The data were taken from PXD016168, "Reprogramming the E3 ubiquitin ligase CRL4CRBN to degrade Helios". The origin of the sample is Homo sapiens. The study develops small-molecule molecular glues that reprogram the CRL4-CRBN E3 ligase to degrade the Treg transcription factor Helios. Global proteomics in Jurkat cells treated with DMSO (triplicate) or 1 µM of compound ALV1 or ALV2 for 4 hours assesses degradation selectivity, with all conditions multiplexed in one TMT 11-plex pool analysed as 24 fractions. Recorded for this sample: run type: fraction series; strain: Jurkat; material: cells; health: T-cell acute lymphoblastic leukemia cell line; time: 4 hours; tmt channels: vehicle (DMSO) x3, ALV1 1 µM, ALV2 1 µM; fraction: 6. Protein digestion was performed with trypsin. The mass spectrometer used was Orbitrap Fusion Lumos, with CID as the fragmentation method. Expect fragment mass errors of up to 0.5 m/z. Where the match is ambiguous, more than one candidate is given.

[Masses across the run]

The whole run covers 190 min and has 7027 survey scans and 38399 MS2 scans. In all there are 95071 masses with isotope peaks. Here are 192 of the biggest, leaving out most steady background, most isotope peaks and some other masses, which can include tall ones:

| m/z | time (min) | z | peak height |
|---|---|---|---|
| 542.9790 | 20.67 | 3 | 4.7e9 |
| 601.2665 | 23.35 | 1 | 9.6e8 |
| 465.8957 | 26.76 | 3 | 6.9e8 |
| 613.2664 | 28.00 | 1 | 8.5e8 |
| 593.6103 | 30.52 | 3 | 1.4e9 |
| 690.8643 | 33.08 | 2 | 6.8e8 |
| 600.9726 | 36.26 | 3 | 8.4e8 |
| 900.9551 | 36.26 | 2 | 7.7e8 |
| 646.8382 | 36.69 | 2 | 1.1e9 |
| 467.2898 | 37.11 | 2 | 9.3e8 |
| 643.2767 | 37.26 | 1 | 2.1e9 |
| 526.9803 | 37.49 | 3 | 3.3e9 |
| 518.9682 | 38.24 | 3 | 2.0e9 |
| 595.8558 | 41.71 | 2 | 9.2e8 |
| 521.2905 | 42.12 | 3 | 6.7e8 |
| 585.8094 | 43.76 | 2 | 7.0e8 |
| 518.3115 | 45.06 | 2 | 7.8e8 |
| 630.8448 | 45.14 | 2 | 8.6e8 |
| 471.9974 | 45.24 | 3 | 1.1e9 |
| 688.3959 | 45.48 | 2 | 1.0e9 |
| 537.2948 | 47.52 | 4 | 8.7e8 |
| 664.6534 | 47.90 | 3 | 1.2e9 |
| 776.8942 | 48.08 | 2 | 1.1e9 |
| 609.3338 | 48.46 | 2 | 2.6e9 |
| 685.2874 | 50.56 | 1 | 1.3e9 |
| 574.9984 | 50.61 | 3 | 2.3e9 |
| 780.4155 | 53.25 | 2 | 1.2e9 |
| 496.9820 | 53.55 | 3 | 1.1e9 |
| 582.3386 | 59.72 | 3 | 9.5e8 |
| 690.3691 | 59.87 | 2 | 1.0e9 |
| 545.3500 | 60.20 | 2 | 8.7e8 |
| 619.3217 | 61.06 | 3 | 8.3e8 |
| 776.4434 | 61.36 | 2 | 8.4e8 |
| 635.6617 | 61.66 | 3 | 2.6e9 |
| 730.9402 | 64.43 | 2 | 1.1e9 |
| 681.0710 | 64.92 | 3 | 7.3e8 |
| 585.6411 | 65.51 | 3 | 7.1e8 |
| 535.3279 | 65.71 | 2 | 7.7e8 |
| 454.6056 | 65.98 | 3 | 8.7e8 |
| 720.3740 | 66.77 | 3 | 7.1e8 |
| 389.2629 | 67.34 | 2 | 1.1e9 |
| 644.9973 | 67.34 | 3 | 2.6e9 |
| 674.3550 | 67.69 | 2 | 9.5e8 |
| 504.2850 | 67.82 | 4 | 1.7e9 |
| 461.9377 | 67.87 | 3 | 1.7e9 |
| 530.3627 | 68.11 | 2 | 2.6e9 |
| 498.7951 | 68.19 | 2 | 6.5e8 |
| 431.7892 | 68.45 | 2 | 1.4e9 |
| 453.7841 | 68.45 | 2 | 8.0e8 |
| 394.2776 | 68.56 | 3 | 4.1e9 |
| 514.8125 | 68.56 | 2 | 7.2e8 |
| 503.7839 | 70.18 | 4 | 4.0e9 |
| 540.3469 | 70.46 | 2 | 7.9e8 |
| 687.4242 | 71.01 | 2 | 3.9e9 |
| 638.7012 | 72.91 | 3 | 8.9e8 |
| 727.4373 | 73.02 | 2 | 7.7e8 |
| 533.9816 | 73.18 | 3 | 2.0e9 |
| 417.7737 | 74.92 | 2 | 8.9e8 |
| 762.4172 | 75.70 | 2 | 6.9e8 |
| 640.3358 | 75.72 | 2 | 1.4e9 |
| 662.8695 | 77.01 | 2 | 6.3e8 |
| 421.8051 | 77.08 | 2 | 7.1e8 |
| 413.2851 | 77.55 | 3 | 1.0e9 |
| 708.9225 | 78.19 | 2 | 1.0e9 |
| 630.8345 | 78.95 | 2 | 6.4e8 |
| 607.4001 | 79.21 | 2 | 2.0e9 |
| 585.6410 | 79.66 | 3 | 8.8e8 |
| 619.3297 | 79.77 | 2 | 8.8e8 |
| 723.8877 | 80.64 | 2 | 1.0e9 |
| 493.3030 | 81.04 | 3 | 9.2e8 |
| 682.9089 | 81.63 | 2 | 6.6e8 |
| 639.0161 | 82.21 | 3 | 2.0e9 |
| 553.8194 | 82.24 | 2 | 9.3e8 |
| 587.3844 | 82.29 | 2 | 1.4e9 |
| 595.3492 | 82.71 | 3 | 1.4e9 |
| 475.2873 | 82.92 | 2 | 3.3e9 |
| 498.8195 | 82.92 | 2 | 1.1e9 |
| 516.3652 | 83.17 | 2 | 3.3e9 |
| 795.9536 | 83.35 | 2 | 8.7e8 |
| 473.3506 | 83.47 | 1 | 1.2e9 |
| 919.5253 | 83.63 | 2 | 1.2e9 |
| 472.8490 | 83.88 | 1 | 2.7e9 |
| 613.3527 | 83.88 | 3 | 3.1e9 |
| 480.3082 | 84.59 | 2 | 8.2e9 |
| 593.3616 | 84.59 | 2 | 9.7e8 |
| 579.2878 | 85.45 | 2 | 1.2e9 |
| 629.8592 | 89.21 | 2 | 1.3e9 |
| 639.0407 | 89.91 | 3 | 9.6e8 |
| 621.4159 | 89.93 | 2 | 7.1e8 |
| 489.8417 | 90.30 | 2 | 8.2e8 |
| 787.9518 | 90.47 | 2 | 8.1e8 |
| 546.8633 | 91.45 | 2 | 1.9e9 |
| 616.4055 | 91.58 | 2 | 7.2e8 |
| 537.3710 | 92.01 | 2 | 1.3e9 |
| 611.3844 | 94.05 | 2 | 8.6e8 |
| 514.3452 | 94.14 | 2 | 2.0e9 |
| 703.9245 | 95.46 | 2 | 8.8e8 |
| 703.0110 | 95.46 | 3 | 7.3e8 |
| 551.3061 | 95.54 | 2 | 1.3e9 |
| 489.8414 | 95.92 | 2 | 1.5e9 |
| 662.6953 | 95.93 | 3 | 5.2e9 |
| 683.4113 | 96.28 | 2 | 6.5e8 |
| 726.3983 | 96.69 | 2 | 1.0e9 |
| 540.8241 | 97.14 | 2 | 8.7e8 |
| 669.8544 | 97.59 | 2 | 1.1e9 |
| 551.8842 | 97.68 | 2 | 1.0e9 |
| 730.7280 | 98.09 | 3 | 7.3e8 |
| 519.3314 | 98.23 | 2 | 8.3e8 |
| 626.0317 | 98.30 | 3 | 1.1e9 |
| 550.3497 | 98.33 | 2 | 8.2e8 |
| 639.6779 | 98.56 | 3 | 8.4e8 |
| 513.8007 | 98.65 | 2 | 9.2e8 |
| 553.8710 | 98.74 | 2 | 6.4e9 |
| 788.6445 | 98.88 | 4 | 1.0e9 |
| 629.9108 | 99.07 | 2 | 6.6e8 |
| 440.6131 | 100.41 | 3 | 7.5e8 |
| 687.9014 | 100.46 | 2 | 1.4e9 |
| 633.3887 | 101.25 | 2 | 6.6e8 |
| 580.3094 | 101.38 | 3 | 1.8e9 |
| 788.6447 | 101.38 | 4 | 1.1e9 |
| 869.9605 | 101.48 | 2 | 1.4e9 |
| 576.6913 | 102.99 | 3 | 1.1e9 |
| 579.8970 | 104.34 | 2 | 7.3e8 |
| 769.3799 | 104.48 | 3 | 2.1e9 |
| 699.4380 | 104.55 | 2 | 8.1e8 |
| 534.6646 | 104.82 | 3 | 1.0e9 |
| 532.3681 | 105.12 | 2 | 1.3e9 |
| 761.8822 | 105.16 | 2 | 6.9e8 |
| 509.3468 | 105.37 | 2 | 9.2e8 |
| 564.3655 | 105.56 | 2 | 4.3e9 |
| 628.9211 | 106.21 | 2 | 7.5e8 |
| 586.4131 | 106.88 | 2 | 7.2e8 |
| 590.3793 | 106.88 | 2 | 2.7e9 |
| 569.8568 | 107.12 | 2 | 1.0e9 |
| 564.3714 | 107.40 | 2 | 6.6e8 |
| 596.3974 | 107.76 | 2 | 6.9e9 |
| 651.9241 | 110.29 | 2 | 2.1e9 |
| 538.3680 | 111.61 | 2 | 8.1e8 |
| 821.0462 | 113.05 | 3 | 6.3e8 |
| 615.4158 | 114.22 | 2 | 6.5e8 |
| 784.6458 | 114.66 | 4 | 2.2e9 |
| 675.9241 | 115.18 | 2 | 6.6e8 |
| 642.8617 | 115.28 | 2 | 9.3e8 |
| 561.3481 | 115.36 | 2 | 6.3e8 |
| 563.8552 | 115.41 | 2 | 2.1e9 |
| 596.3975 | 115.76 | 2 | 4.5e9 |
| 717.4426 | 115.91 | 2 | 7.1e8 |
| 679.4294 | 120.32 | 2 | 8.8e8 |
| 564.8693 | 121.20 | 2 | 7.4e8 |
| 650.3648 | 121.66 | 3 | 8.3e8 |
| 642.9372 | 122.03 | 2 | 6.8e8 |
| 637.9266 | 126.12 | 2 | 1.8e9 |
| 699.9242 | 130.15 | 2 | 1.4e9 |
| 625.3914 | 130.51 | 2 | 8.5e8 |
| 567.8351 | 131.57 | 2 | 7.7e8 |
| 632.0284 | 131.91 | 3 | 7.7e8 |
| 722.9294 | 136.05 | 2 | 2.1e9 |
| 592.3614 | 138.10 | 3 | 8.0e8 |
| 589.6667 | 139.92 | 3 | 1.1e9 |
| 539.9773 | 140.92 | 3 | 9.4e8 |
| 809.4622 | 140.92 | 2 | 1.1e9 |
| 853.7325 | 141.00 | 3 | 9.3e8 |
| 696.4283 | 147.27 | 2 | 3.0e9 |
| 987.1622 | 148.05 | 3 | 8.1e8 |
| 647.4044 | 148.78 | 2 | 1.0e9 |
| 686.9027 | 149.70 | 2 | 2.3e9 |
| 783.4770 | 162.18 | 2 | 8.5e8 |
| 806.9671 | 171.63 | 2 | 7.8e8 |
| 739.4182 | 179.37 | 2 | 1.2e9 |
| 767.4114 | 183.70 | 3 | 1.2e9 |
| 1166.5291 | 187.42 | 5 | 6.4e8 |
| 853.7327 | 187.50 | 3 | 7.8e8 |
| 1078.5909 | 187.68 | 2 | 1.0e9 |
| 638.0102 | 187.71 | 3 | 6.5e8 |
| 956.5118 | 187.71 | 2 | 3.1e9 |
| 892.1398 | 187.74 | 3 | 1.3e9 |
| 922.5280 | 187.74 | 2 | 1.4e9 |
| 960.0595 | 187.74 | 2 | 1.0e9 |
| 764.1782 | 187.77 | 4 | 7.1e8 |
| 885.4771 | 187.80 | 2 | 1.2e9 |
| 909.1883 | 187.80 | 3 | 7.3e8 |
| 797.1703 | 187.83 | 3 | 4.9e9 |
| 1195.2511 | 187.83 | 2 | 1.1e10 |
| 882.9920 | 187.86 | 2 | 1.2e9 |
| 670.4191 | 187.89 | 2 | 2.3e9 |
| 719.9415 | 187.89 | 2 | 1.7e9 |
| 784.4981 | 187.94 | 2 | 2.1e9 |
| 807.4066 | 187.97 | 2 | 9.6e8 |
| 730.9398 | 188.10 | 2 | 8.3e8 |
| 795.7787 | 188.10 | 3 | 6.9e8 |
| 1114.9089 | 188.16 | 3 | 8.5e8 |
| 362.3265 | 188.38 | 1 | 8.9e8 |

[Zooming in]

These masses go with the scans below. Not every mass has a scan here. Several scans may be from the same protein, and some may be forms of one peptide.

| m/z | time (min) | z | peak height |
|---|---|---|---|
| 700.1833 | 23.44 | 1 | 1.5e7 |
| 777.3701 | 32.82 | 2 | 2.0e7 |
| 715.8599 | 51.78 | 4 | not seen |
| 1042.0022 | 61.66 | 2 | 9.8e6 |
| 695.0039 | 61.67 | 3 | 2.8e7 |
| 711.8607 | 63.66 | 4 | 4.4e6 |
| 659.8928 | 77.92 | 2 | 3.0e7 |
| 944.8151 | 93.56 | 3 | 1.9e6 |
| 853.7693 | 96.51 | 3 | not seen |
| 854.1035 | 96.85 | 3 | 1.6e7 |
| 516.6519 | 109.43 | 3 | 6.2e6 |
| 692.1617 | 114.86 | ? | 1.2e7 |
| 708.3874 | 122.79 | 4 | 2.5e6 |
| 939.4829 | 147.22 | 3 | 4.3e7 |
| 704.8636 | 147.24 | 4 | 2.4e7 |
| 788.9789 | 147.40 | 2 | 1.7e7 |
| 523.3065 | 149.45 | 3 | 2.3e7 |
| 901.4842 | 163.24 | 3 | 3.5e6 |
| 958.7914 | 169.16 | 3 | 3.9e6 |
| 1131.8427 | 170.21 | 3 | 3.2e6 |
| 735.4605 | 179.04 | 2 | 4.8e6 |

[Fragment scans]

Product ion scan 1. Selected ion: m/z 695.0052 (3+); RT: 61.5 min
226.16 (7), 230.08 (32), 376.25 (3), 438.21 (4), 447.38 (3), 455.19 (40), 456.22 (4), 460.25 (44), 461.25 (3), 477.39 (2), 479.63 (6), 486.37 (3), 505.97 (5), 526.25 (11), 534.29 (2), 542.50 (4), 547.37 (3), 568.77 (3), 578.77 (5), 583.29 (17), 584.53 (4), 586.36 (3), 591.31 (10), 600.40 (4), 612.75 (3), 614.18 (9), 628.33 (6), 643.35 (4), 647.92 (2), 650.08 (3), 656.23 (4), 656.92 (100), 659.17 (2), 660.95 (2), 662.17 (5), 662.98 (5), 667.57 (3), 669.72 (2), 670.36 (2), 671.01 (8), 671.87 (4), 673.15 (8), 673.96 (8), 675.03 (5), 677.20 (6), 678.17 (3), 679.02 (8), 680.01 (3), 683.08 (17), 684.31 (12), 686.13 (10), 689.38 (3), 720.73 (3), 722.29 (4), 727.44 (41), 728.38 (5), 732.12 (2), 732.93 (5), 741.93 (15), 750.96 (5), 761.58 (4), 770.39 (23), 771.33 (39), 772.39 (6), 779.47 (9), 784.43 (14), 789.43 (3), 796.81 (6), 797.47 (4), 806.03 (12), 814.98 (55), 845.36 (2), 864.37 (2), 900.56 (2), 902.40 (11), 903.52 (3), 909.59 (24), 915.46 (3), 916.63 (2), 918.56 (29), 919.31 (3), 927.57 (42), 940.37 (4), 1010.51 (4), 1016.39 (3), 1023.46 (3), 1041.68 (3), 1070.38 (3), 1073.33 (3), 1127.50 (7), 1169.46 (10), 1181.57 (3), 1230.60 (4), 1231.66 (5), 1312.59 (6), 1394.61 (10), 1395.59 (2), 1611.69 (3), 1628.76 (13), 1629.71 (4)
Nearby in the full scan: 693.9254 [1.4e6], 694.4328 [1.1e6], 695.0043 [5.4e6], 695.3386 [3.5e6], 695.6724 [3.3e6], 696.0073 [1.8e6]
ID: [TMT6plex]-TEPGIGPEGNMSTGAPQPN
Conf.: very high
Marked peaks: 230.08 [y2] | 455.19 [y4] | 526.25 [y5] | 583.29 [y6] | 684.31 [y7] | 771.33 [y8] | 902.40 [y9] | 1016.39 [y10] | 460.25 [b2] | 614.18 [b4] | 727.44 [b5] | 784.43 [b6] | 1010.51 [b8] | 534.29 [b9^2] | 1181.57 [b10] | 591.31 [b10^2] | 1312.59 [b11] | 656.92 [b11^2] | 750.96 [b13^2] | 779.47 [b14^2] | 1628.76 [b15] | 814.98 [b15^2] | 927.57 [b17^2] | 438.21 [y4-NH3] | 741.93 [b13-H2O^2] | 770.39 [b14-H2O^2] | 1611.69 [b15-NH3] | 806.03 [b15-H2O^2] | 918.56 [b17-H2O^2] | 586.36 [a4] | 456.22 [y4 13C] | 461.25 [b2 13C] | 728.38 [b5 13C] | 772.39 [y8 13C] | 903.52 [y9 13C] | 1629.71 [b15 13C]

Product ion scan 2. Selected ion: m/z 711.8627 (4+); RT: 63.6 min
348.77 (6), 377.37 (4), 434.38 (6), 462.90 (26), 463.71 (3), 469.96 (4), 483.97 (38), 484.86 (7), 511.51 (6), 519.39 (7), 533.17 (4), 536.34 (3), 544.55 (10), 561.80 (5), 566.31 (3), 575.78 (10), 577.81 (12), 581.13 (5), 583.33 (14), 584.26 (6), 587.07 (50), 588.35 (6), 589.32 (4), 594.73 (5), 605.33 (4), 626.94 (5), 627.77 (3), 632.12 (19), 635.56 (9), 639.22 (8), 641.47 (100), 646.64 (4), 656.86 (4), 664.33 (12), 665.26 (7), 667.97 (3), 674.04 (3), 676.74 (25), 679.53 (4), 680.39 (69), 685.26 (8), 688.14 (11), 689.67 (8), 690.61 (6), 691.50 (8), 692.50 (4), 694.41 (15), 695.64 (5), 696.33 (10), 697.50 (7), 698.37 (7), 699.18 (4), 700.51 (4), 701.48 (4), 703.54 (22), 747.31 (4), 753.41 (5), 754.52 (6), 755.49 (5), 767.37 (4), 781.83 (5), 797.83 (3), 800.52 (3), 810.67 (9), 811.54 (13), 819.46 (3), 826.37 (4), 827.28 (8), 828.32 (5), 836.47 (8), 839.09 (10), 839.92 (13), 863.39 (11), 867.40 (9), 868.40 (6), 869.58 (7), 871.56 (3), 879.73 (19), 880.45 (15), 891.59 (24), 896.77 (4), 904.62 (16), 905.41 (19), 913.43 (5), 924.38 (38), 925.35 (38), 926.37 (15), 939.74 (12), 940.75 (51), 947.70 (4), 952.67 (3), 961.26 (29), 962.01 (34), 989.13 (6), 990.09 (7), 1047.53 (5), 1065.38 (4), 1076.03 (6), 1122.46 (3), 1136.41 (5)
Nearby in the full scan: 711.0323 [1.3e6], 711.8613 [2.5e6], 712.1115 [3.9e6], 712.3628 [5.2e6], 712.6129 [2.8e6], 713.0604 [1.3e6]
ID: [TMT6plex]-AAGPGLGNVAMGPR[Methyl]QHYPYGGPYDR
Conf.: high
Marked peaks: 664.33 [y6] | 827.28 [y7] | 924.38 [y8] | 462.90 [y8^2] | 544.55 [y9^2] | 810.67 [y13^2] | 839.09 [y14^2] | 904.62 [y15^2] | 939.74 [y16^2] | 583.33 [b5] | 696.33 [b6] | 753.41 [b7] | 867.40 [b8] | 483.97 [b9^2] | 879.73 [b16^2] | 587.07 [b16^3] | 961.26 [b17^2] | 641.47 [b17^3] | 584.26 [b5 13C] | 828.32 [y7 13C] | 868.40 [b8 13C]

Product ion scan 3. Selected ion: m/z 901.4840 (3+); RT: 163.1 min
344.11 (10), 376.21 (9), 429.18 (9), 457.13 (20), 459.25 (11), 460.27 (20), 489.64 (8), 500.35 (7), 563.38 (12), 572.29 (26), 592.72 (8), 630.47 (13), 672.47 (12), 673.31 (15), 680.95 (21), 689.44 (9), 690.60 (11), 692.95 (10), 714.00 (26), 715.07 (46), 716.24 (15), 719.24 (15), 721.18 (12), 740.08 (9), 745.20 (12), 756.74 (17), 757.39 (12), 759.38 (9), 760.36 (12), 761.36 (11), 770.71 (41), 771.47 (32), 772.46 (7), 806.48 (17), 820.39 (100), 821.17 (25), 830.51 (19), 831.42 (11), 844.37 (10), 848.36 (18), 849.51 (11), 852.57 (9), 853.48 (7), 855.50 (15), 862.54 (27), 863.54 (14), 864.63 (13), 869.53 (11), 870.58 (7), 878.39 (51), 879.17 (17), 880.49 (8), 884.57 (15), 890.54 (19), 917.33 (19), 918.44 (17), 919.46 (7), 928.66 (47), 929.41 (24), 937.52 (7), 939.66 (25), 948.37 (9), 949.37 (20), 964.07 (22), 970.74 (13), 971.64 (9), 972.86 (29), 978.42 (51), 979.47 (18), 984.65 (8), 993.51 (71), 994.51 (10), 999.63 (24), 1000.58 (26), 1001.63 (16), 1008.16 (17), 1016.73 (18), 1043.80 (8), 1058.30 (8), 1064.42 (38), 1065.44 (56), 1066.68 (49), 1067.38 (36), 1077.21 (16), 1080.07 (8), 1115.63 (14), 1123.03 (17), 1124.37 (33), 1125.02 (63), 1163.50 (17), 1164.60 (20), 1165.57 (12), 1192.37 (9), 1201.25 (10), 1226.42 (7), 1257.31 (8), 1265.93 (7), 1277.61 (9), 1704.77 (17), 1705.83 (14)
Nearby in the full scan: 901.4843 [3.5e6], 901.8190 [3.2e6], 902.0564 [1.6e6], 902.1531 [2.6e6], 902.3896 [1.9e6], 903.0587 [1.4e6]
ID: [TMT6plex]-VTSVVFHPSQDLVFSASPDATIR
Conf.: very high
Marked peaks: 460.27 [y4] | 672.47 [y6] | 759.38 [y7] | 830.51 [y8] | 917.33 [y9] | 459.25 [y9^2] | 1064.42 [y10] | 1163.50 [y11] | 760.36 [y14^2] | 852.57 [y16^2] | 1043.80 [y19^2] | 862.54 [b6] | 999.63 [b7] | 714.00 [b11^2] | 770.71 [b12^2] | 820.39 [b13^2] | 972.86 [b16^2] | 884.57 [b14-H2O^2] | 831.42 [y8 13C] | 863.54 [b6 13C]

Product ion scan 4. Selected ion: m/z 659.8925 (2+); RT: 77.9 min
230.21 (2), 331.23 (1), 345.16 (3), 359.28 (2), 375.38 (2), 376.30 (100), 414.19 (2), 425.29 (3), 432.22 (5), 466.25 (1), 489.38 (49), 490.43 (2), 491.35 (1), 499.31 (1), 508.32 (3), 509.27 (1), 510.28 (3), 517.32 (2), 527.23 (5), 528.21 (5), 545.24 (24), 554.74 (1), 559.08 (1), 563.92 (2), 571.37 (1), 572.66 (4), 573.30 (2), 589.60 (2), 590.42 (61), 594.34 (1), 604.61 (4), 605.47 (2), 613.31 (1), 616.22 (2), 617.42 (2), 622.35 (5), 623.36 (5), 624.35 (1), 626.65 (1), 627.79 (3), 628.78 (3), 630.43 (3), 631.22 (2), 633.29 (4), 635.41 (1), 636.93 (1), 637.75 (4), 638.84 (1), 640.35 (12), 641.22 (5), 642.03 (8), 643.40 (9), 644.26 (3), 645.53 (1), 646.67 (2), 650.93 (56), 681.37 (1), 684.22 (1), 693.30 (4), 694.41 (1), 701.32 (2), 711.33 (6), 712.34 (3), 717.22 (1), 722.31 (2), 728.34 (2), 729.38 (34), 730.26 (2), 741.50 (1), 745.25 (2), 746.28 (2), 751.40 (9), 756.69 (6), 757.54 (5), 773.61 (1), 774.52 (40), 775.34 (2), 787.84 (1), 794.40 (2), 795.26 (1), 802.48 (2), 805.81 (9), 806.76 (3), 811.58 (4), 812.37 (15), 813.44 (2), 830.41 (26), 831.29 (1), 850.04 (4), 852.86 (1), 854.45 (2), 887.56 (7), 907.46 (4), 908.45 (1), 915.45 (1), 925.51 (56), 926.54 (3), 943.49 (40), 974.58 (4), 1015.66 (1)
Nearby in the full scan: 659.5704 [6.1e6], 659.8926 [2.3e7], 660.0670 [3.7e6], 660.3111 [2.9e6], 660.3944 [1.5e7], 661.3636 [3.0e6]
ID: SSEQILATLK[TMT6plex]
Conf.: very high
Marked peaks: 376.30 [y1] | 489.38 [y2] | 590.42 [y3] | 774.52 [y5] | 887.56 [y6] | 508.32 [y7^2] | 432.22 [b4] | 545.24 [b5] | 729.38 [b7] | 830.41 [b8] | 943.49 [b9] | 643.40 [y4-H2O] | 527.23 [b5-H2O] | 528.21 [b5-NH3] | 640.35 [b6-H2O] | 711.33 [b7-H2O] | 812.37 [b8-H2O] | 925.51 [b9-H2O] | 650.93 [p-H2O^2] | 490.43 [y2 13C] | 644.26 [y4-H2O 13C] | 730.26 [b7 13C] | 775.34 [y5 13C] | 831.29 [b8 13C]

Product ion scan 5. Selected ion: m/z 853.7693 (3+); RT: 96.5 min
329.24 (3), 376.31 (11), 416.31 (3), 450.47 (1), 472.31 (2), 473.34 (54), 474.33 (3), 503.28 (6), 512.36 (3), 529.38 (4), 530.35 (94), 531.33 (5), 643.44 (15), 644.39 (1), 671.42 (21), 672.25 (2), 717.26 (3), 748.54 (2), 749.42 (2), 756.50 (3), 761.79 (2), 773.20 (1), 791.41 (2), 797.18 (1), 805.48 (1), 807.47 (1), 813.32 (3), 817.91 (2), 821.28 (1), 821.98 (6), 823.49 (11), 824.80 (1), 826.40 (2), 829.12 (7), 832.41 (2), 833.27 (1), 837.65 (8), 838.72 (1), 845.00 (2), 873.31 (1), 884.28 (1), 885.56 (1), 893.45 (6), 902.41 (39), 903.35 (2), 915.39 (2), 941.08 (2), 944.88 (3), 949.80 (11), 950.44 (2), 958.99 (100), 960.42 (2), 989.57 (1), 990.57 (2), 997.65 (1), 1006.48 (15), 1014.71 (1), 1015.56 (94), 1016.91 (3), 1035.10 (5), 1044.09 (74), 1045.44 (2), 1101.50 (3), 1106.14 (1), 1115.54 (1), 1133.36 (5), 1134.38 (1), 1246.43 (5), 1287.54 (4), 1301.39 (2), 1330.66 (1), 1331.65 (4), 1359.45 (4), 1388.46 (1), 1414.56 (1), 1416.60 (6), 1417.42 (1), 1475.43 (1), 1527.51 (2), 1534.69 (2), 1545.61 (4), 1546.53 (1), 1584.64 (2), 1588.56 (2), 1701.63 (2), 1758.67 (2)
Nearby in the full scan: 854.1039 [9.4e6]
ID: [TMT6plex]-VSSPAPM[Oxidation]EGGEEEEELLGPK[TMT6plex]
Conf.: very high
Marked peaks: 376.31 [y1] | 473.34 [y2] | 530.35 [y3] | 643.44 [y4] | 756.50 [y5] | 944.88 [y15^2] | 329.24 [b1] | 416.31 [b2] | 503.28 [b3] | 671.42 [b5] | 915.39 [b7] | 1101.50 [b9] | 1287.54 [b11] | 1416.60 [b12] | 1545.61 [b13] | 837.65 [b14^2] | 902.41 [b15^2] | 958.99 [b16^2] | 1015.56 [b17^2] | 1044.09 [b18^2] | 512.36 [y3-H2O] | 893.45 [b15-H2O^2] | 949.80 [b16-H2O^2] | 1006.48 [b17-H2O^2] | 1035.10 [b18-H2O^2] | 474.33 [y2 13C] | 531.33 [y3 13C] | 644.39 [y4 13C] | 672.25 [b5 13C] | 1417.42 [b12 13C] | 1546.53 [b13 13C]

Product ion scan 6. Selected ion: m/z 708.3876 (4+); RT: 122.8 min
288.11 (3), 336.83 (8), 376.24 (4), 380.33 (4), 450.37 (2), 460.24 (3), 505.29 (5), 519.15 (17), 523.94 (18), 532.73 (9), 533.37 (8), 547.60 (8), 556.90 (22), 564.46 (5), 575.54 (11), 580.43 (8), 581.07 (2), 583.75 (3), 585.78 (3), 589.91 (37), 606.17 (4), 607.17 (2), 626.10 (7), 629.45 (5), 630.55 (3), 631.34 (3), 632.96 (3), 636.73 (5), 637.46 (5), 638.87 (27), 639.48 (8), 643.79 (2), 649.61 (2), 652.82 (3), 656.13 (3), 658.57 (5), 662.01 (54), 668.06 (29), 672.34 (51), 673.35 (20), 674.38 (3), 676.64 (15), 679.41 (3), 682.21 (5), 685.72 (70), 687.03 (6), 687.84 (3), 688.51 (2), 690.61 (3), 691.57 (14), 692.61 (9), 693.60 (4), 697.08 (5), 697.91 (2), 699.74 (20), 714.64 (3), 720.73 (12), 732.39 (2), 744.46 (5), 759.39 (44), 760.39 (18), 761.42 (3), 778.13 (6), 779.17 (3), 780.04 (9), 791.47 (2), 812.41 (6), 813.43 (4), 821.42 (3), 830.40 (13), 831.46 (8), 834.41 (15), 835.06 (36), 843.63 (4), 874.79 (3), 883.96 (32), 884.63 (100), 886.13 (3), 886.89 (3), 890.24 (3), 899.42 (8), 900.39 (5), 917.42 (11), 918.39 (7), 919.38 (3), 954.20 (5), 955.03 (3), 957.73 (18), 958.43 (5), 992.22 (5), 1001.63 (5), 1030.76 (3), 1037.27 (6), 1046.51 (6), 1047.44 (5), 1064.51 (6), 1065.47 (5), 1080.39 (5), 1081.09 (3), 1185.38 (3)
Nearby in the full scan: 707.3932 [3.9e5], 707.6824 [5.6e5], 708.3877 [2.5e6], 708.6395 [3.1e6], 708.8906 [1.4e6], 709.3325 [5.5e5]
Relative to scan 3, this peptide measures about 128.09 Da heavier. The peaks in common include that scan's y4, y6, y7, y8, y9 and y10. Shifted by that mass, divided by the ion's charge: that scan's b12^2 to 834.41 (b13^2 here), b13^2 to 883.96 (b14^2 here).
ID: K[TMT6plex]VTSVVFHPSQDLVFSASPDATIR
Conf.: high
Marked peaks: 460.24 [y4] | 672.34 [y6] | 759.39 [y7] | 830.40 [y8] | 917.42 [y9] | 1064.51 [y10] | 532.73 [y10^2] | 638.87 [y12^2] | 744.46 [b5] | 519.15 [b12^3] | 834.41 [b13^2] | 556.90 [b13^3] | 883.96 [b14^2] | 589.91 [b14^3] | 957.73 [b15^2] | 668.06 [b16^3] | 691.57 [b17^3] | 812.41 [y8-H2O] | 899.42 [y9-H2O] | 1046.51 [y10-H2O] | 720.73 [b11^2 or b18^3] | 673.35 [y6 13C] | 831.46 [y8 13C] | 918.39 [y9 13C] | 1065.47 [y10 13C]

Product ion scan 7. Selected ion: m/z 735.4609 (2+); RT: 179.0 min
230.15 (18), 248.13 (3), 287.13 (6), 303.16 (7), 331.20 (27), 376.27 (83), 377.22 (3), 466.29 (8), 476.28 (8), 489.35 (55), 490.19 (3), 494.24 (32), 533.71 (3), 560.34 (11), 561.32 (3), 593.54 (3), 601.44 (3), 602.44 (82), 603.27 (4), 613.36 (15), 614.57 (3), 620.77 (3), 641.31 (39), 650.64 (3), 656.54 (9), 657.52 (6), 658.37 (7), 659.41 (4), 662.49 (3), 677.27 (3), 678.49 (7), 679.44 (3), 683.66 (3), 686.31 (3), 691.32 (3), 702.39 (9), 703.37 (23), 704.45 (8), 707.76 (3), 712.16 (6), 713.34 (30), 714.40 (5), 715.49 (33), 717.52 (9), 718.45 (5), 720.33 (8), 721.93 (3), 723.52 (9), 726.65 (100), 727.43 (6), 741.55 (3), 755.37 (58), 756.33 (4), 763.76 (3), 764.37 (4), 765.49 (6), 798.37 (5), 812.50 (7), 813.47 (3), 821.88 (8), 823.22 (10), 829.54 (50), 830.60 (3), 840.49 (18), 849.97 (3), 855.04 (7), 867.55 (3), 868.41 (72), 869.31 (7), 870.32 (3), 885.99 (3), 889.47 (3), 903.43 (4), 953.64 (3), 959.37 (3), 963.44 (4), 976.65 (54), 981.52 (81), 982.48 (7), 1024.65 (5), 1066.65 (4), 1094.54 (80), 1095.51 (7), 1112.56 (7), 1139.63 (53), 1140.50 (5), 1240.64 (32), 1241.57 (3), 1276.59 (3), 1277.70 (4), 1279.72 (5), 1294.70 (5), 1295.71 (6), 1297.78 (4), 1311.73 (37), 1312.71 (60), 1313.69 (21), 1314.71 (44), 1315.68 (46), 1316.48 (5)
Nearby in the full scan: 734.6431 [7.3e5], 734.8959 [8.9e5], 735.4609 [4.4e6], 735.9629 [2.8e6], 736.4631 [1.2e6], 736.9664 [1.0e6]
ID: [TMT6plex]-TYFNILIK[TMT6plex]
Conf.: very high
Marked peaks: 376.27 [y1] | 489.35 [y2] | 602.44 [y3] | 715.49 [y4] | 829.54 [y5] | 976.65 [y6] | 1139.63 [y7] | 331.20 [b1] | 494.24 [b2] | 641.31 [b3] | 755.37 [b4] | 868.41 [b5] | 981.52 [b6] | 1094.54 [b7] | 812.50 [y5-NH3] | 476.28 [b2-H2O] | 963.44 [b6-H2O] | 303.16 [a1] | 466.29 [a2] | 613.36 [a3] | 840.49 [a5] | 1066.65 [a7] | 726.65 [p-H2O^2] | 377.22 [y1 13C] | 490.19 [y2 13C] | 603.27 [y3 13C] | 756.33 [b4 13C] | 813.47 [y5-NH3 13C] | 830.60 [y5 13C] | 869.31 [b5 13C] | 982.48 [b6 13C] | 1095.51 [b7 13C] | 1140.50 [y7 13C]

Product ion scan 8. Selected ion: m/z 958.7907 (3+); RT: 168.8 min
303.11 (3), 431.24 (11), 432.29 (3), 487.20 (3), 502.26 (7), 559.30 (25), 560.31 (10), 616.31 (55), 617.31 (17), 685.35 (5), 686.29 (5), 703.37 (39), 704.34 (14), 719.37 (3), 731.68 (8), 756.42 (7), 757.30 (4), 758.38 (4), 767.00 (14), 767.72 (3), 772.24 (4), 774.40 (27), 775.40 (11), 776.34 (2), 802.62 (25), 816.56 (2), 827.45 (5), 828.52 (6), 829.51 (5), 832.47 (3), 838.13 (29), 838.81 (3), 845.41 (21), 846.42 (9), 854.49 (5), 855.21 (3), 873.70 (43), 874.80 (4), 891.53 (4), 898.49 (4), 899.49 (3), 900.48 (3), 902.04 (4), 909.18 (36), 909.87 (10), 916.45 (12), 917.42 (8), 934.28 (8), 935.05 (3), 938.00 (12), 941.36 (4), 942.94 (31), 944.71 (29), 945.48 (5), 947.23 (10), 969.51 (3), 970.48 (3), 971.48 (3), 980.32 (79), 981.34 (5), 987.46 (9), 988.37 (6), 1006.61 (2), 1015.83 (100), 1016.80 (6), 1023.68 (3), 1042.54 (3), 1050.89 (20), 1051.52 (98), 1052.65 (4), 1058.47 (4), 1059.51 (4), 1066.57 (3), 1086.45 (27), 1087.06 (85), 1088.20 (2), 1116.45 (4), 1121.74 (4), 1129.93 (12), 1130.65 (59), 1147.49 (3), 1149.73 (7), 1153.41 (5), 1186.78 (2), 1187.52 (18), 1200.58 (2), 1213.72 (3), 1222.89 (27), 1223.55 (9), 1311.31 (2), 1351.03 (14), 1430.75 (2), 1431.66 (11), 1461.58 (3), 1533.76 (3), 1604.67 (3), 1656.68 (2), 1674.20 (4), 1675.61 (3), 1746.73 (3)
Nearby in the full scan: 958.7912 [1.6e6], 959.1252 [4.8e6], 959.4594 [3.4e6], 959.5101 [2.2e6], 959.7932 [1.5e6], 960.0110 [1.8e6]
ID: [TMT6plex]-GPADMASQC[Carbamidomethyl]WGAAAAAAAAAAASGGAQQR
Conf.: very high
Marked peaks: 303.11 [y2] | 431.24 [y3] | 502.26 [y4] | 559.30 [y5] | 616.31 [y6] | 703.37 [y7] | 774.40 [y8] | 845.41 [y9] | 916.45 [y10] | 1058.47 [y12] | 1200.58 [y14] | 1147.49 [b9] | 1461.58 [b12] | 767.00 [b13^2] | 802.62 [b14^2] | 838.13 [b15^2] | 873.70 [b16^2] | 909.18 [b17^2] | 980.32 [b19^2] | 1015.83 [b20^2] | 1050.89 [b21^2] | 1086.45 [b22^2] | 1129.93 [b23^2] | 1187.52 [b25^2] | 1222.89 [b26^2] | 1351.03 [b28^2] | 685.35 [y7-H2O] | 686.29 [y7-NH3] | 756.42 [y8-H2O] | 827.45 [y9-H2O] | 898.49 [y10-H2O] | 944.71 [y21^2 or b18^2] | 987.46 [y11 or b8] | 432.29 [y3 13C] | 560.31 [y5 13C] | 617.31 [y6 13C] | 704.34 [y7 13C] | 757.30 [y8-H2O 13C] | 775.40 [y8 13C] | 846.42 [y9 13C] | 917.42 [y10 13C]

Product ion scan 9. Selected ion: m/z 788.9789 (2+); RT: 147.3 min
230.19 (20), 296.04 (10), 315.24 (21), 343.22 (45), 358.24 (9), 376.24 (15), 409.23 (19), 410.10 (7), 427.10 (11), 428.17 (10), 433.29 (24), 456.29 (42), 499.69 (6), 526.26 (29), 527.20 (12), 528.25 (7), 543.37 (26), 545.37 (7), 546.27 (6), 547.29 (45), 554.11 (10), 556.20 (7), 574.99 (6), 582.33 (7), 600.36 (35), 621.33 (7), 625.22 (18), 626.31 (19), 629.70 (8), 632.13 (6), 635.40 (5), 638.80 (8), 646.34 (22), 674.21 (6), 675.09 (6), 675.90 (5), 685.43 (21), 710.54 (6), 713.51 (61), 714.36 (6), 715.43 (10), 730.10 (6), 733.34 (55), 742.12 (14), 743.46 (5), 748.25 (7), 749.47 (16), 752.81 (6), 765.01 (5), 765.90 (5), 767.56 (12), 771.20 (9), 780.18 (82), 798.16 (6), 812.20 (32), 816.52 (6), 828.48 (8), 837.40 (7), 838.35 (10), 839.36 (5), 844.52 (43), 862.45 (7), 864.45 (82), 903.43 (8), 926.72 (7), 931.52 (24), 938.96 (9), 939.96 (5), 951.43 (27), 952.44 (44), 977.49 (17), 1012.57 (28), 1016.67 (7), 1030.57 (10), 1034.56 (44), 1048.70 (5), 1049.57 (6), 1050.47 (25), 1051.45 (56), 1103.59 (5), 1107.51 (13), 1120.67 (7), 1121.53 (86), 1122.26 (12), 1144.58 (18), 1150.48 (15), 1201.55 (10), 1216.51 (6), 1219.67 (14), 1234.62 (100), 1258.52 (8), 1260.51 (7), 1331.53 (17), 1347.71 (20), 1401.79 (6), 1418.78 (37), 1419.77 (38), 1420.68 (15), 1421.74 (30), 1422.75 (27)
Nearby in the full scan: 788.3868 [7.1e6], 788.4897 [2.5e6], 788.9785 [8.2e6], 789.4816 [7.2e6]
ID: [TMT6plex]-ILSGIMSVNGK[TMT6plex]
Conf.: very high
Marked peaks: 376.24 [y1] | 433.29 [y2] | 547.29 [y3] | 646.34 [y4] | 733.34 [y5] | 864.45 [y6] | 977.49 [y7] | 1034.56 [y8] | 1121.53 [y9] | 1234.62 [y10] | 343.22 [b1] | 456.29 [b2] | 543.37 [b3] | 600.36 [b4] | 713.51 [b5] | 844.52 [b6] | 931.52 [b7] | 1030.57 [b8] | 1144.58 [b9] | 1201.55 [b10] | 358.24 [y1-H2O] | 715.43 [y5-H2O] | 1016.67 [y8-H2O] | 1103.59 [y9-H2O] | 582.33 [b4-H2O] | 1012.57 [b8-H2O] | 315.24 [a1] | 685.43 [a5] | 816.52 [a6] | 780.18 [p-H2O^2] | 714.36 [b5 13C]

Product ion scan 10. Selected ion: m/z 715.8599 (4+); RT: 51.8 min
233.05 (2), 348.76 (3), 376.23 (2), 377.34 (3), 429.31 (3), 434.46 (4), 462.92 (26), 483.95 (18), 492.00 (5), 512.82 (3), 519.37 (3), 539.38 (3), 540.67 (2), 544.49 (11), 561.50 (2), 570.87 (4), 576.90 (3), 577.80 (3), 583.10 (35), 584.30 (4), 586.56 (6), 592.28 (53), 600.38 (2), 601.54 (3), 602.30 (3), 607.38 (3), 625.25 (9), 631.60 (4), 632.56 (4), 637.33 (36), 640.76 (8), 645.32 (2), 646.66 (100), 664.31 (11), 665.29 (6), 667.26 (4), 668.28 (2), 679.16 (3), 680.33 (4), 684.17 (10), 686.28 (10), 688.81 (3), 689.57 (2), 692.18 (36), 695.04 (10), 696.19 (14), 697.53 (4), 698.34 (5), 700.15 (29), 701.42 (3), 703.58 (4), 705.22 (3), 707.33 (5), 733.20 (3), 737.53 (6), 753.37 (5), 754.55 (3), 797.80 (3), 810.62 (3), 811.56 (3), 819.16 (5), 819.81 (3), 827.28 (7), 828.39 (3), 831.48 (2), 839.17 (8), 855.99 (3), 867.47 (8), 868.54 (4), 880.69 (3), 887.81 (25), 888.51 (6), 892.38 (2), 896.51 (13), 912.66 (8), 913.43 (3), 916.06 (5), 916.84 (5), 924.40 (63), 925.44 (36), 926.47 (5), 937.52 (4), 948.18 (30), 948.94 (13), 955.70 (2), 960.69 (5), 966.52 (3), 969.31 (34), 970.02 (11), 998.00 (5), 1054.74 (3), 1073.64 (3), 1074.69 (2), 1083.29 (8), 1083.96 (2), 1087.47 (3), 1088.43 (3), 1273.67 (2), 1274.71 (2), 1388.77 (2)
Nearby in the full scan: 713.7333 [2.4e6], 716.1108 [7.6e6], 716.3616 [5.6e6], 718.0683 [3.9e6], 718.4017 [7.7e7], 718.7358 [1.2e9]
Compared with scan 2, the neutral mass is about 15.99 Da heavier. Shared peaks include scan 2's b8, b9^2, y6, y7, y8, y8^2, y9^2 and y14^2. Moved by the same mass, divided by the ion's charge: that scan's b16^2 to 887.81, b16^3 to 592.28, b17^2 to 969.31, b17^3 to 646.66, y15^2 to 912.66.
ID: [TMT6plex]-AAGPGLGNVAM[Oxidation]GPR[Methyl]QHYPYGGPYDR
Conf.: high
Marked peaks: 607.38 [y5] | 664.31 [y6] | 827.28 [y7] | 924.40 [y8] | 462.92 [y8^2] | 1087.47 [y9] | 544.49 [y9^2] | 839.17 [y14^2] | 912.66 [y15^2] | 948.18 [y16^2] | 429.31 [b3] | 867.47 [b8] | 966.52 [b9] | 483.95 [b9^2] | 887.81 [b16^2] | 592.28 [b16^3] | 969.31 [b17^2] | 646.66 [b17^3] | 896.51 [b24^3] | 665.29 [y6 13C] | 828.39 [y7 13C] | 868.54 [b8 13C] | 925.44 [y8 13C]

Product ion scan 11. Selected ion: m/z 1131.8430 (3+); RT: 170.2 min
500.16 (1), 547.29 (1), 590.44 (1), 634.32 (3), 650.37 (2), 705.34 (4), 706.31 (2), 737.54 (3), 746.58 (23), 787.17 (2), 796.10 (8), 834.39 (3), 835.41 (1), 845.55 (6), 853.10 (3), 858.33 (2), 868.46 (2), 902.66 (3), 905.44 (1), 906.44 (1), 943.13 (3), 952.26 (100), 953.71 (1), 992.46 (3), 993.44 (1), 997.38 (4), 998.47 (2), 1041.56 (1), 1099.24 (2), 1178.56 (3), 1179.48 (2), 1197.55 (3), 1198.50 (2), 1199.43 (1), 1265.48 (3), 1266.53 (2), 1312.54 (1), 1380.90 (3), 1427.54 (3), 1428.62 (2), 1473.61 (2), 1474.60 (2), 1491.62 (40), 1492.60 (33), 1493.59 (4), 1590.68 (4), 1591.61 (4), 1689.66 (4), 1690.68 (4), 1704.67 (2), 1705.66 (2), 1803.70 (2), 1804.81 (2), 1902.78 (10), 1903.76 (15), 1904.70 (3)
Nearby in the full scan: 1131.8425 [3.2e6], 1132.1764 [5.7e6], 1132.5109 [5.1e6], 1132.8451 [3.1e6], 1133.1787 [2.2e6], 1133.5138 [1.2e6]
ID: [TMT6plex]-DSAFSMESIDDYVNVPESGESAEASLDGSR
Conf.: very high
Marked peaks: 547.29 [y5] | 634.32 [y6] | 705.34 [y7] | 834.39 [y8] | 905.44 [y9] | 992.46 [y10] | 1178.56 [y12] | 1265.48 [y13] | 1491.62 [y15] | 746.58 [y15^2] | 1704.67 [y17] | 853.10 [y17^2] | 997.38 [b7] | 1197.55 [b9] | 1312.54 [b10] | 1427.54 [b11] | 1689.66 [b13] | 1902.78 [b15] | 952.26 [b15^2] | 943.13 [b15-H2O^2] | 706.31 [y7 13C] | 835.41 [y8 13C] | 993.44 [y10 13C] | 998.47 [b7 13C] | 1198.50 [b9 13C] | 1266.53 [y13 13C] | 1428.62 [b11 13C] | 1492.60 [y15 13C] | 1690.68 [b13 13C] | 1705.66 [y17 13C]

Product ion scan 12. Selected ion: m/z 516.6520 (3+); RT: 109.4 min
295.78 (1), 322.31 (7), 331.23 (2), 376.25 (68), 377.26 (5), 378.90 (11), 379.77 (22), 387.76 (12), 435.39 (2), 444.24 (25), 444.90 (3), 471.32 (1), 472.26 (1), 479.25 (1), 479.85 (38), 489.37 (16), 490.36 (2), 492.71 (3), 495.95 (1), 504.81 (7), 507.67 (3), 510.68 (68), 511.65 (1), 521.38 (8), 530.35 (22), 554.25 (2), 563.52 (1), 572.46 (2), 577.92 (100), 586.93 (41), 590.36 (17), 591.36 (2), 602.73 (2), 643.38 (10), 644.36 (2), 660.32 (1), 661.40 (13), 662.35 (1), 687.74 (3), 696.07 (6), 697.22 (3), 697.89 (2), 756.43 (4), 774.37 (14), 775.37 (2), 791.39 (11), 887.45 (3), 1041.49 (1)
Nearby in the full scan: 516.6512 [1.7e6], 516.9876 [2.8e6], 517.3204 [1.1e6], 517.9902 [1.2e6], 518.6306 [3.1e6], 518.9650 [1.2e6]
ID: [TMT6plex]-LTLESNATLK[TMT6plex]
Conf.: low
Runners-up: [TMT6plex]-SSEQILATLK[TMT6plex] (very low)
More than one peptide fits the precursor and some of the fragments.
Marked peaks, assuming the first: 376.25 [y1] | 489.37 [y2] | 590.36 [y3] | 661.40 [y4] | 887.45 [b6] | 479.85 [b7^2] | 530.35 [b8^2] | 586.93 [b9^2] | 643.38 [y4-H2O] | 521.38 [b8-H2O^2] | 577.92 [b9-H2O^2] | 444.24 [b2 or b6^2] | 510.68 [p-H2O^3] | 377.26 [y1 13C] | 490.36 [y2 13C] | 591.36 [y3 13C] | 644.36 [y4-H2O 13C] | 662.35 [y4 13C]

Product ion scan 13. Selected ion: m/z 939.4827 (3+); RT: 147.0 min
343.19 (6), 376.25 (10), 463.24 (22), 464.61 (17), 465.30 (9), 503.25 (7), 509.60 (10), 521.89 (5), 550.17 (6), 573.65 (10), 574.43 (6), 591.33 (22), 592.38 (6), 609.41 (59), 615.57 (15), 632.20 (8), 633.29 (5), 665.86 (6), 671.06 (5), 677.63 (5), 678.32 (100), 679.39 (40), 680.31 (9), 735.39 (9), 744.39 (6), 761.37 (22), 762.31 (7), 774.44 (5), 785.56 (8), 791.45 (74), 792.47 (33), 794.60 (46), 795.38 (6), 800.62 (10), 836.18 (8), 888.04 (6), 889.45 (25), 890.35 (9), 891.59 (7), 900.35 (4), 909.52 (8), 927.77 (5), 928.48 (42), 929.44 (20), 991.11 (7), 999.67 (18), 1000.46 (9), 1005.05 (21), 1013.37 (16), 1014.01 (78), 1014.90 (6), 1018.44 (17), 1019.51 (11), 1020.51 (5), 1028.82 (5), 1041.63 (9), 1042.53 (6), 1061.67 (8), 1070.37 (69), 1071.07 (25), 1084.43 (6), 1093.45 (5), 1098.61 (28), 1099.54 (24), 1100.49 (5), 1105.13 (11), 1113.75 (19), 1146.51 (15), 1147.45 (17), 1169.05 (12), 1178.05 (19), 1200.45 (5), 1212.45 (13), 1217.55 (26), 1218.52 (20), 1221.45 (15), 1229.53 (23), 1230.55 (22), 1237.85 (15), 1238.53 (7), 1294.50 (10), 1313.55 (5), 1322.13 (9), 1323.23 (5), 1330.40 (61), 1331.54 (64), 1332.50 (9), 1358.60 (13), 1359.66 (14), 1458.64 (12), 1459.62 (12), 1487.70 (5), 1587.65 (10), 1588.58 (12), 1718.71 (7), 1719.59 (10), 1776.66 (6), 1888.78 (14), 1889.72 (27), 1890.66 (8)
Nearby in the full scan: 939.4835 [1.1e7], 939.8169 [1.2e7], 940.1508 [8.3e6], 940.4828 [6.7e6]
ID: [TMT6plex]-IC[Carbamidomethyl]EEQEQALQEMGLHLSQSK[TMT6plex]
Conf.: very high
Marked peaks: 376.25 [y1] | 463.24 [y2] | 591.33 [y3] | 678.32 [y4] | 791.45 [y5] | 928.48 [y6] | 1041.63 [y7] | 1098.61 [y8] | 1229.53 [y9] | 615.57 [y9^2] | 1358.60 [y10] | 800.62 [y12^2] | 836.18 [y13^2] | 1237.85 [y19^2] | 343.19 [b1] | 503.25 [b2] | 632.20 [b3] | 761.37 [b4] | 889.45 [b5] | 1018.44 [b6] | 1146.51 [b7] | 1217.55 [b8] | 609.41 [b8^2] | 1458.64 [b10] | 1587.65 [b11] | 794.60 [b11^2] | 1718.71 [b12] | 1888.78 [b14] | 1013.37 [b15^2] | 1070.37 [b16^2] | 1113.75 [b17^2] | 1178.05 [b18^2] | 1221.45 [b19^2] | 774.44 [y5-NH3] | 1200.45 [b8-NH3] | 1313.55 [b9-NH3] | 785.56 [b11-H2O^2] | 1169.05 [b18-NH3^2 or b18-H2O^2] | 592.38 [y3 13C] | 679.39 [y4 13C] | 762.31 [b4 13C] | 792.47 [y5 13C] | 890.35 [b5 13C] | 929.44 [y6 13C] | 1019.51 [b6 13C] | 1042.53 [y7 13C] | 1099.54 [y8 13C] | 1218.52 [b8 13C] | 1230.55 [y9 13C] | 1459.62 [b10 13C]

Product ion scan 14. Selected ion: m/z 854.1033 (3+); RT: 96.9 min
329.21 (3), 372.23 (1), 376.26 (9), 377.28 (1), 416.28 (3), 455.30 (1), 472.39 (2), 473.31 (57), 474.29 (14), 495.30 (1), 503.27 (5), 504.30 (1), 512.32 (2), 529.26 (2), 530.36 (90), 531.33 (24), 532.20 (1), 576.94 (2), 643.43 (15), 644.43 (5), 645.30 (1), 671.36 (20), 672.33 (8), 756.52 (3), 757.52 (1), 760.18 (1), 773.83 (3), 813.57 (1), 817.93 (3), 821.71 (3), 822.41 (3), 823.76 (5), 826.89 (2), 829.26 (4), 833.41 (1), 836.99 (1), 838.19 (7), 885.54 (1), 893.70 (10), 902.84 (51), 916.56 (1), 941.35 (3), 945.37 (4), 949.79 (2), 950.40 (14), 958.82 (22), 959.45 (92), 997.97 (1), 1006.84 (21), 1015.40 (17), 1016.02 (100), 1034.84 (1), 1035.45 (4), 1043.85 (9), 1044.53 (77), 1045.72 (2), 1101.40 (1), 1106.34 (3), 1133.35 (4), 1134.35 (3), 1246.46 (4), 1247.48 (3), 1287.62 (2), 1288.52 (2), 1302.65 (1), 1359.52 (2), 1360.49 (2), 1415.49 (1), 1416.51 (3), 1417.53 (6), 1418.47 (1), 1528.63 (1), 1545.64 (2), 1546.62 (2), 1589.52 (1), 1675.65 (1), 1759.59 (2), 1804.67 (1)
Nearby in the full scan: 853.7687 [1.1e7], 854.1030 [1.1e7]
ID: [TMT6plex]-VSSPAPM[Oxidation]EGGEEEEELLGPK[TMT6plex] as its M+1 isotope
Conf.: very high
Marked peaks: 376.26 [y1] | 473.31 [y2] | 530.36 [y3] | 643.43 [y4] | 756.52 [y5] | 329.21 [b1] | 416.28 [b2] | 503.27 [b3] | 671.36 [b5] | 1044.53 [b8] | 1287.62 [b11] | 1416.51 [b12] | 1545.64 [b13] | 773.83 [b13^2] | 902.84 [b15^2] | 958.82 [b16^2] | 1015.40 [b17^2] | 1043.85 [b18^2] | 512.32 [y3-H2O] | 893.70 [b15-H2O^2] | 950.40 [b16-H2O^2 or b16-NH3^2] | 1006.84 [b17-H2O^2 or b17-NH3^2] | 377.28 [y1 13C] | 474.29 [y2 13C] | 504.30 [b3 13C] | 531.33 [y3 13C] | 672.33 [b5 13C] | 757.52 [y5 13C] | 1045.72 [b8 13C]

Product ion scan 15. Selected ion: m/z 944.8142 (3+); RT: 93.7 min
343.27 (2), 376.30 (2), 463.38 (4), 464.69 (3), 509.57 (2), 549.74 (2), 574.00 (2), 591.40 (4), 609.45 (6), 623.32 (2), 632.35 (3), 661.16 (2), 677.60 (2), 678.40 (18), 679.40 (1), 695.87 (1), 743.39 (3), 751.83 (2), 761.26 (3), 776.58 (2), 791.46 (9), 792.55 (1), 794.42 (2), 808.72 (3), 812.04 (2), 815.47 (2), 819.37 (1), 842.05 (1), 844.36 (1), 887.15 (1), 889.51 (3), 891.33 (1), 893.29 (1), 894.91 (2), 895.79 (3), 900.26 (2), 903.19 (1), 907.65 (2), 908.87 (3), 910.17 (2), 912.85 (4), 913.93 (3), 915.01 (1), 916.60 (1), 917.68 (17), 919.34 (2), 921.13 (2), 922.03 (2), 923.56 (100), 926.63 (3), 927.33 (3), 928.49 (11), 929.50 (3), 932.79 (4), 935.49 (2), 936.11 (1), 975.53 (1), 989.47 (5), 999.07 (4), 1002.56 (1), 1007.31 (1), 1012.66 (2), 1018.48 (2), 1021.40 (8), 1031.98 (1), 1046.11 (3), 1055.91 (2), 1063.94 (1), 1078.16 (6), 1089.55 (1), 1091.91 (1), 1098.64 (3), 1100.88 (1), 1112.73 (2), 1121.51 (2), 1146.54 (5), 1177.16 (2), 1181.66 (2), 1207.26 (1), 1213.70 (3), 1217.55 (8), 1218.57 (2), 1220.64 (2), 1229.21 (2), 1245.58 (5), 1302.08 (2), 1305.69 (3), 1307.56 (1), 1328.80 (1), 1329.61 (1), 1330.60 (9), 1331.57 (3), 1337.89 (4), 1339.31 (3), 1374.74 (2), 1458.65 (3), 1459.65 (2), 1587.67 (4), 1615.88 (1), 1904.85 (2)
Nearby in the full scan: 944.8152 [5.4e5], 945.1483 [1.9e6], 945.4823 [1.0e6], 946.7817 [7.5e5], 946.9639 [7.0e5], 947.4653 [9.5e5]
Relative to scan 13, this peptide measures about 15.99 Da heavier. Recurring here: scan 13's b11, y1, y2, y3, y4, y5, y6 and y8. Moved by the same mass, divided by the ion's charge: scan 13's b14 to 1904.85, b15^2 to 1021.40, b16^2 to 1078.16, b17^2 to 1121.51, b19^2 to 1229.21.
ID: [TMT6plex]-IC[Carbamidomethyl]EEQEQALQEM[Oxidation]GLHLSQSK[TMT6plex]
Conf.: very high
Marked peaks: 376.30 [y1] | 463.38 [y2] | 591.40 [y3] | 678.40 [y4] | 791.46 [y5] | 928.49 [y6] | 464.69 [y6^2] | 1098.64 [y8] | 623.32 [y9^2] | 1374.74 [y10] | 1615.88 [y12] | 632.35 [b3] | 761.26 [b4] | 889.51 [b5] | 1146.54 [b7] | 1217.55 [b8] | 1330.60 [b9] | 1458.65 [b10] | 1587.67 [b11] | 1904.85 [b14] | 1021.40 [b15^2] | 1078.16 [b16^2] | 1121.51 [b17^2] | 1229.21 [b19^2] | 679.40 [y4 13C] | 792.55 [y5 13C] | 929.50 [y6 13C] | 1218.57 [b8 13C] | 1331.57 [b9 13C] | 1459.65 [b10 13C]

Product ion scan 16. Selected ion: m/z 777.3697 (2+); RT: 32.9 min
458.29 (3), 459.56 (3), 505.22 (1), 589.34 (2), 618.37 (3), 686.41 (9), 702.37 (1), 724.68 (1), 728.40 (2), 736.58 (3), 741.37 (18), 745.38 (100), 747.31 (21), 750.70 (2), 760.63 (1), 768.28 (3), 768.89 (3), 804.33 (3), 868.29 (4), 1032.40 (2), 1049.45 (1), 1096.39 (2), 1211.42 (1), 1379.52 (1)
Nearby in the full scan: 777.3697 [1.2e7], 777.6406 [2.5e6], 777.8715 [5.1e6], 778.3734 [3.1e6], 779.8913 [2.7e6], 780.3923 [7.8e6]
ID: [TMT6plex]-IDLDSM[Oxidation]ENSER
Conf.: high
Marked peaks: 505.22 [y4] | 868.29 [y7] | 1096.39 [y9] | 458.29 [b2] | 686.41 [b4] | 1049.45 [b7] | 1379.52 [b10] | 745.38 [a5] | 768.28 [p-H2O^2]

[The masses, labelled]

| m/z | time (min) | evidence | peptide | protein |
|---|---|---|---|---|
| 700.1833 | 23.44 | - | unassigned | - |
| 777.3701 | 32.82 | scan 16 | [TMT6plex]-IDLDSM[Oxidation]ENSER | CENPH |
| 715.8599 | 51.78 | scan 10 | [TMT6plex]-AAGPGLGNVAM[Oxidation]GPR[Methyl]QHYPYGGPYDR | ARID1A |
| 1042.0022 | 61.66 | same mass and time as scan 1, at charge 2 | [TMT6plex]-TEPGIGPEGNMSTGAPQPN | ARID1A |
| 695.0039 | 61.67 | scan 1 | [TMT6plex]-TEPGIGPEGNMSTGAPQPN | ARID1A |
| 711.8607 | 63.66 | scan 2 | [TMT6plex]-AAGPGLGNVAMGPR[Methyl]QHYPYGGPYDR | ARID1A |
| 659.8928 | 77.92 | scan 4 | SSEQILATLK[TMT6plex] | PRPF19 |
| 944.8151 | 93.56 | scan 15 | [TMT6plex]-IC[Carbamidomethyl]EEQEQALQEM[Oxidation]GLHLSQSK[TMT6plex] | RUFY1 |
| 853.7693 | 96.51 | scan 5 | [TMT6plex]-VSSPAPM[Oxidation]EGGEEEEELLGPK[TMT6plex] | ARID1A |
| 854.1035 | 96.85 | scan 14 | [TMT6plex]-VSSPAPM[Oxidation]EGGEEEEELLGPK[TMT6plex] as its M+1 isotope | ARID1A |
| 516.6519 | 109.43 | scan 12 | [TMT6plex]-LTLESNATLK[TMT6plex] (uncertain) | - |
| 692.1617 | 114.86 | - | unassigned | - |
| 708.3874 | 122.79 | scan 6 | K[TMT6plex]VTSVVFHPSQDLVFSASPDATIR | PRPF19 |
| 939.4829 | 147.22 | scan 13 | [TMT6plex]-IC[Carbamidomethyl]EEQEQALQEMGLHLSQSK[TMT6plex] | RUFY1 |
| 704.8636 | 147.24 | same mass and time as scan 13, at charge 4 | [TMT6plex]-IC[Carbamidomethyl]EEQEQALQEMGLHLSQSK[TMT6plex] | RUFY1 |
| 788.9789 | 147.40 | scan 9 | [TMT6plex]-ILSGIMSVNGK[TMT6plex] | GDI2 (or a close relative) |
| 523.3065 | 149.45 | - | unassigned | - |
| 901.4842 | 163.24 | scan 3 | [TMT6plex]-VTSVVFHPSQDLVFSASPDATIR | PRPF19 |
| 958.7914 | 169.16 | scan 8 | [TMT6plex]-GPADMASQC[Carbamidomethyl]WGAAAAAAAAAAASGGAQQR | ARID1A |
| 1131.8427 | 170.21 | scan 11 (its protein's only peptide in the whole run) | [TMT6plex]-DSAFSMESIDDYVNVPESGESAEASLDGSR | LAT (rests on one peptide) |
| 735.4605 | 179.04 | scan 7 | [TMT6plex]-TYFNILIK[TMT6plex] | NRDC |

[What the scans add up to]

- Scans 1, 2, 5, 8, 10 and 14: 4 peptides of AT-rich interactive domain-containing protein 1A (ARID1A, O14497). These scans cover residues 328-356, 1263-1287, 1290-1308 and 1753-1772 of its 2285 residues.
- Scans 3, 4 and 6: 3 peptides of Pre-mRNA-processing factor 19 (PRPF19, Q9UMS4). These scans cover residues 252-261 and 266-289 of its 504 residues.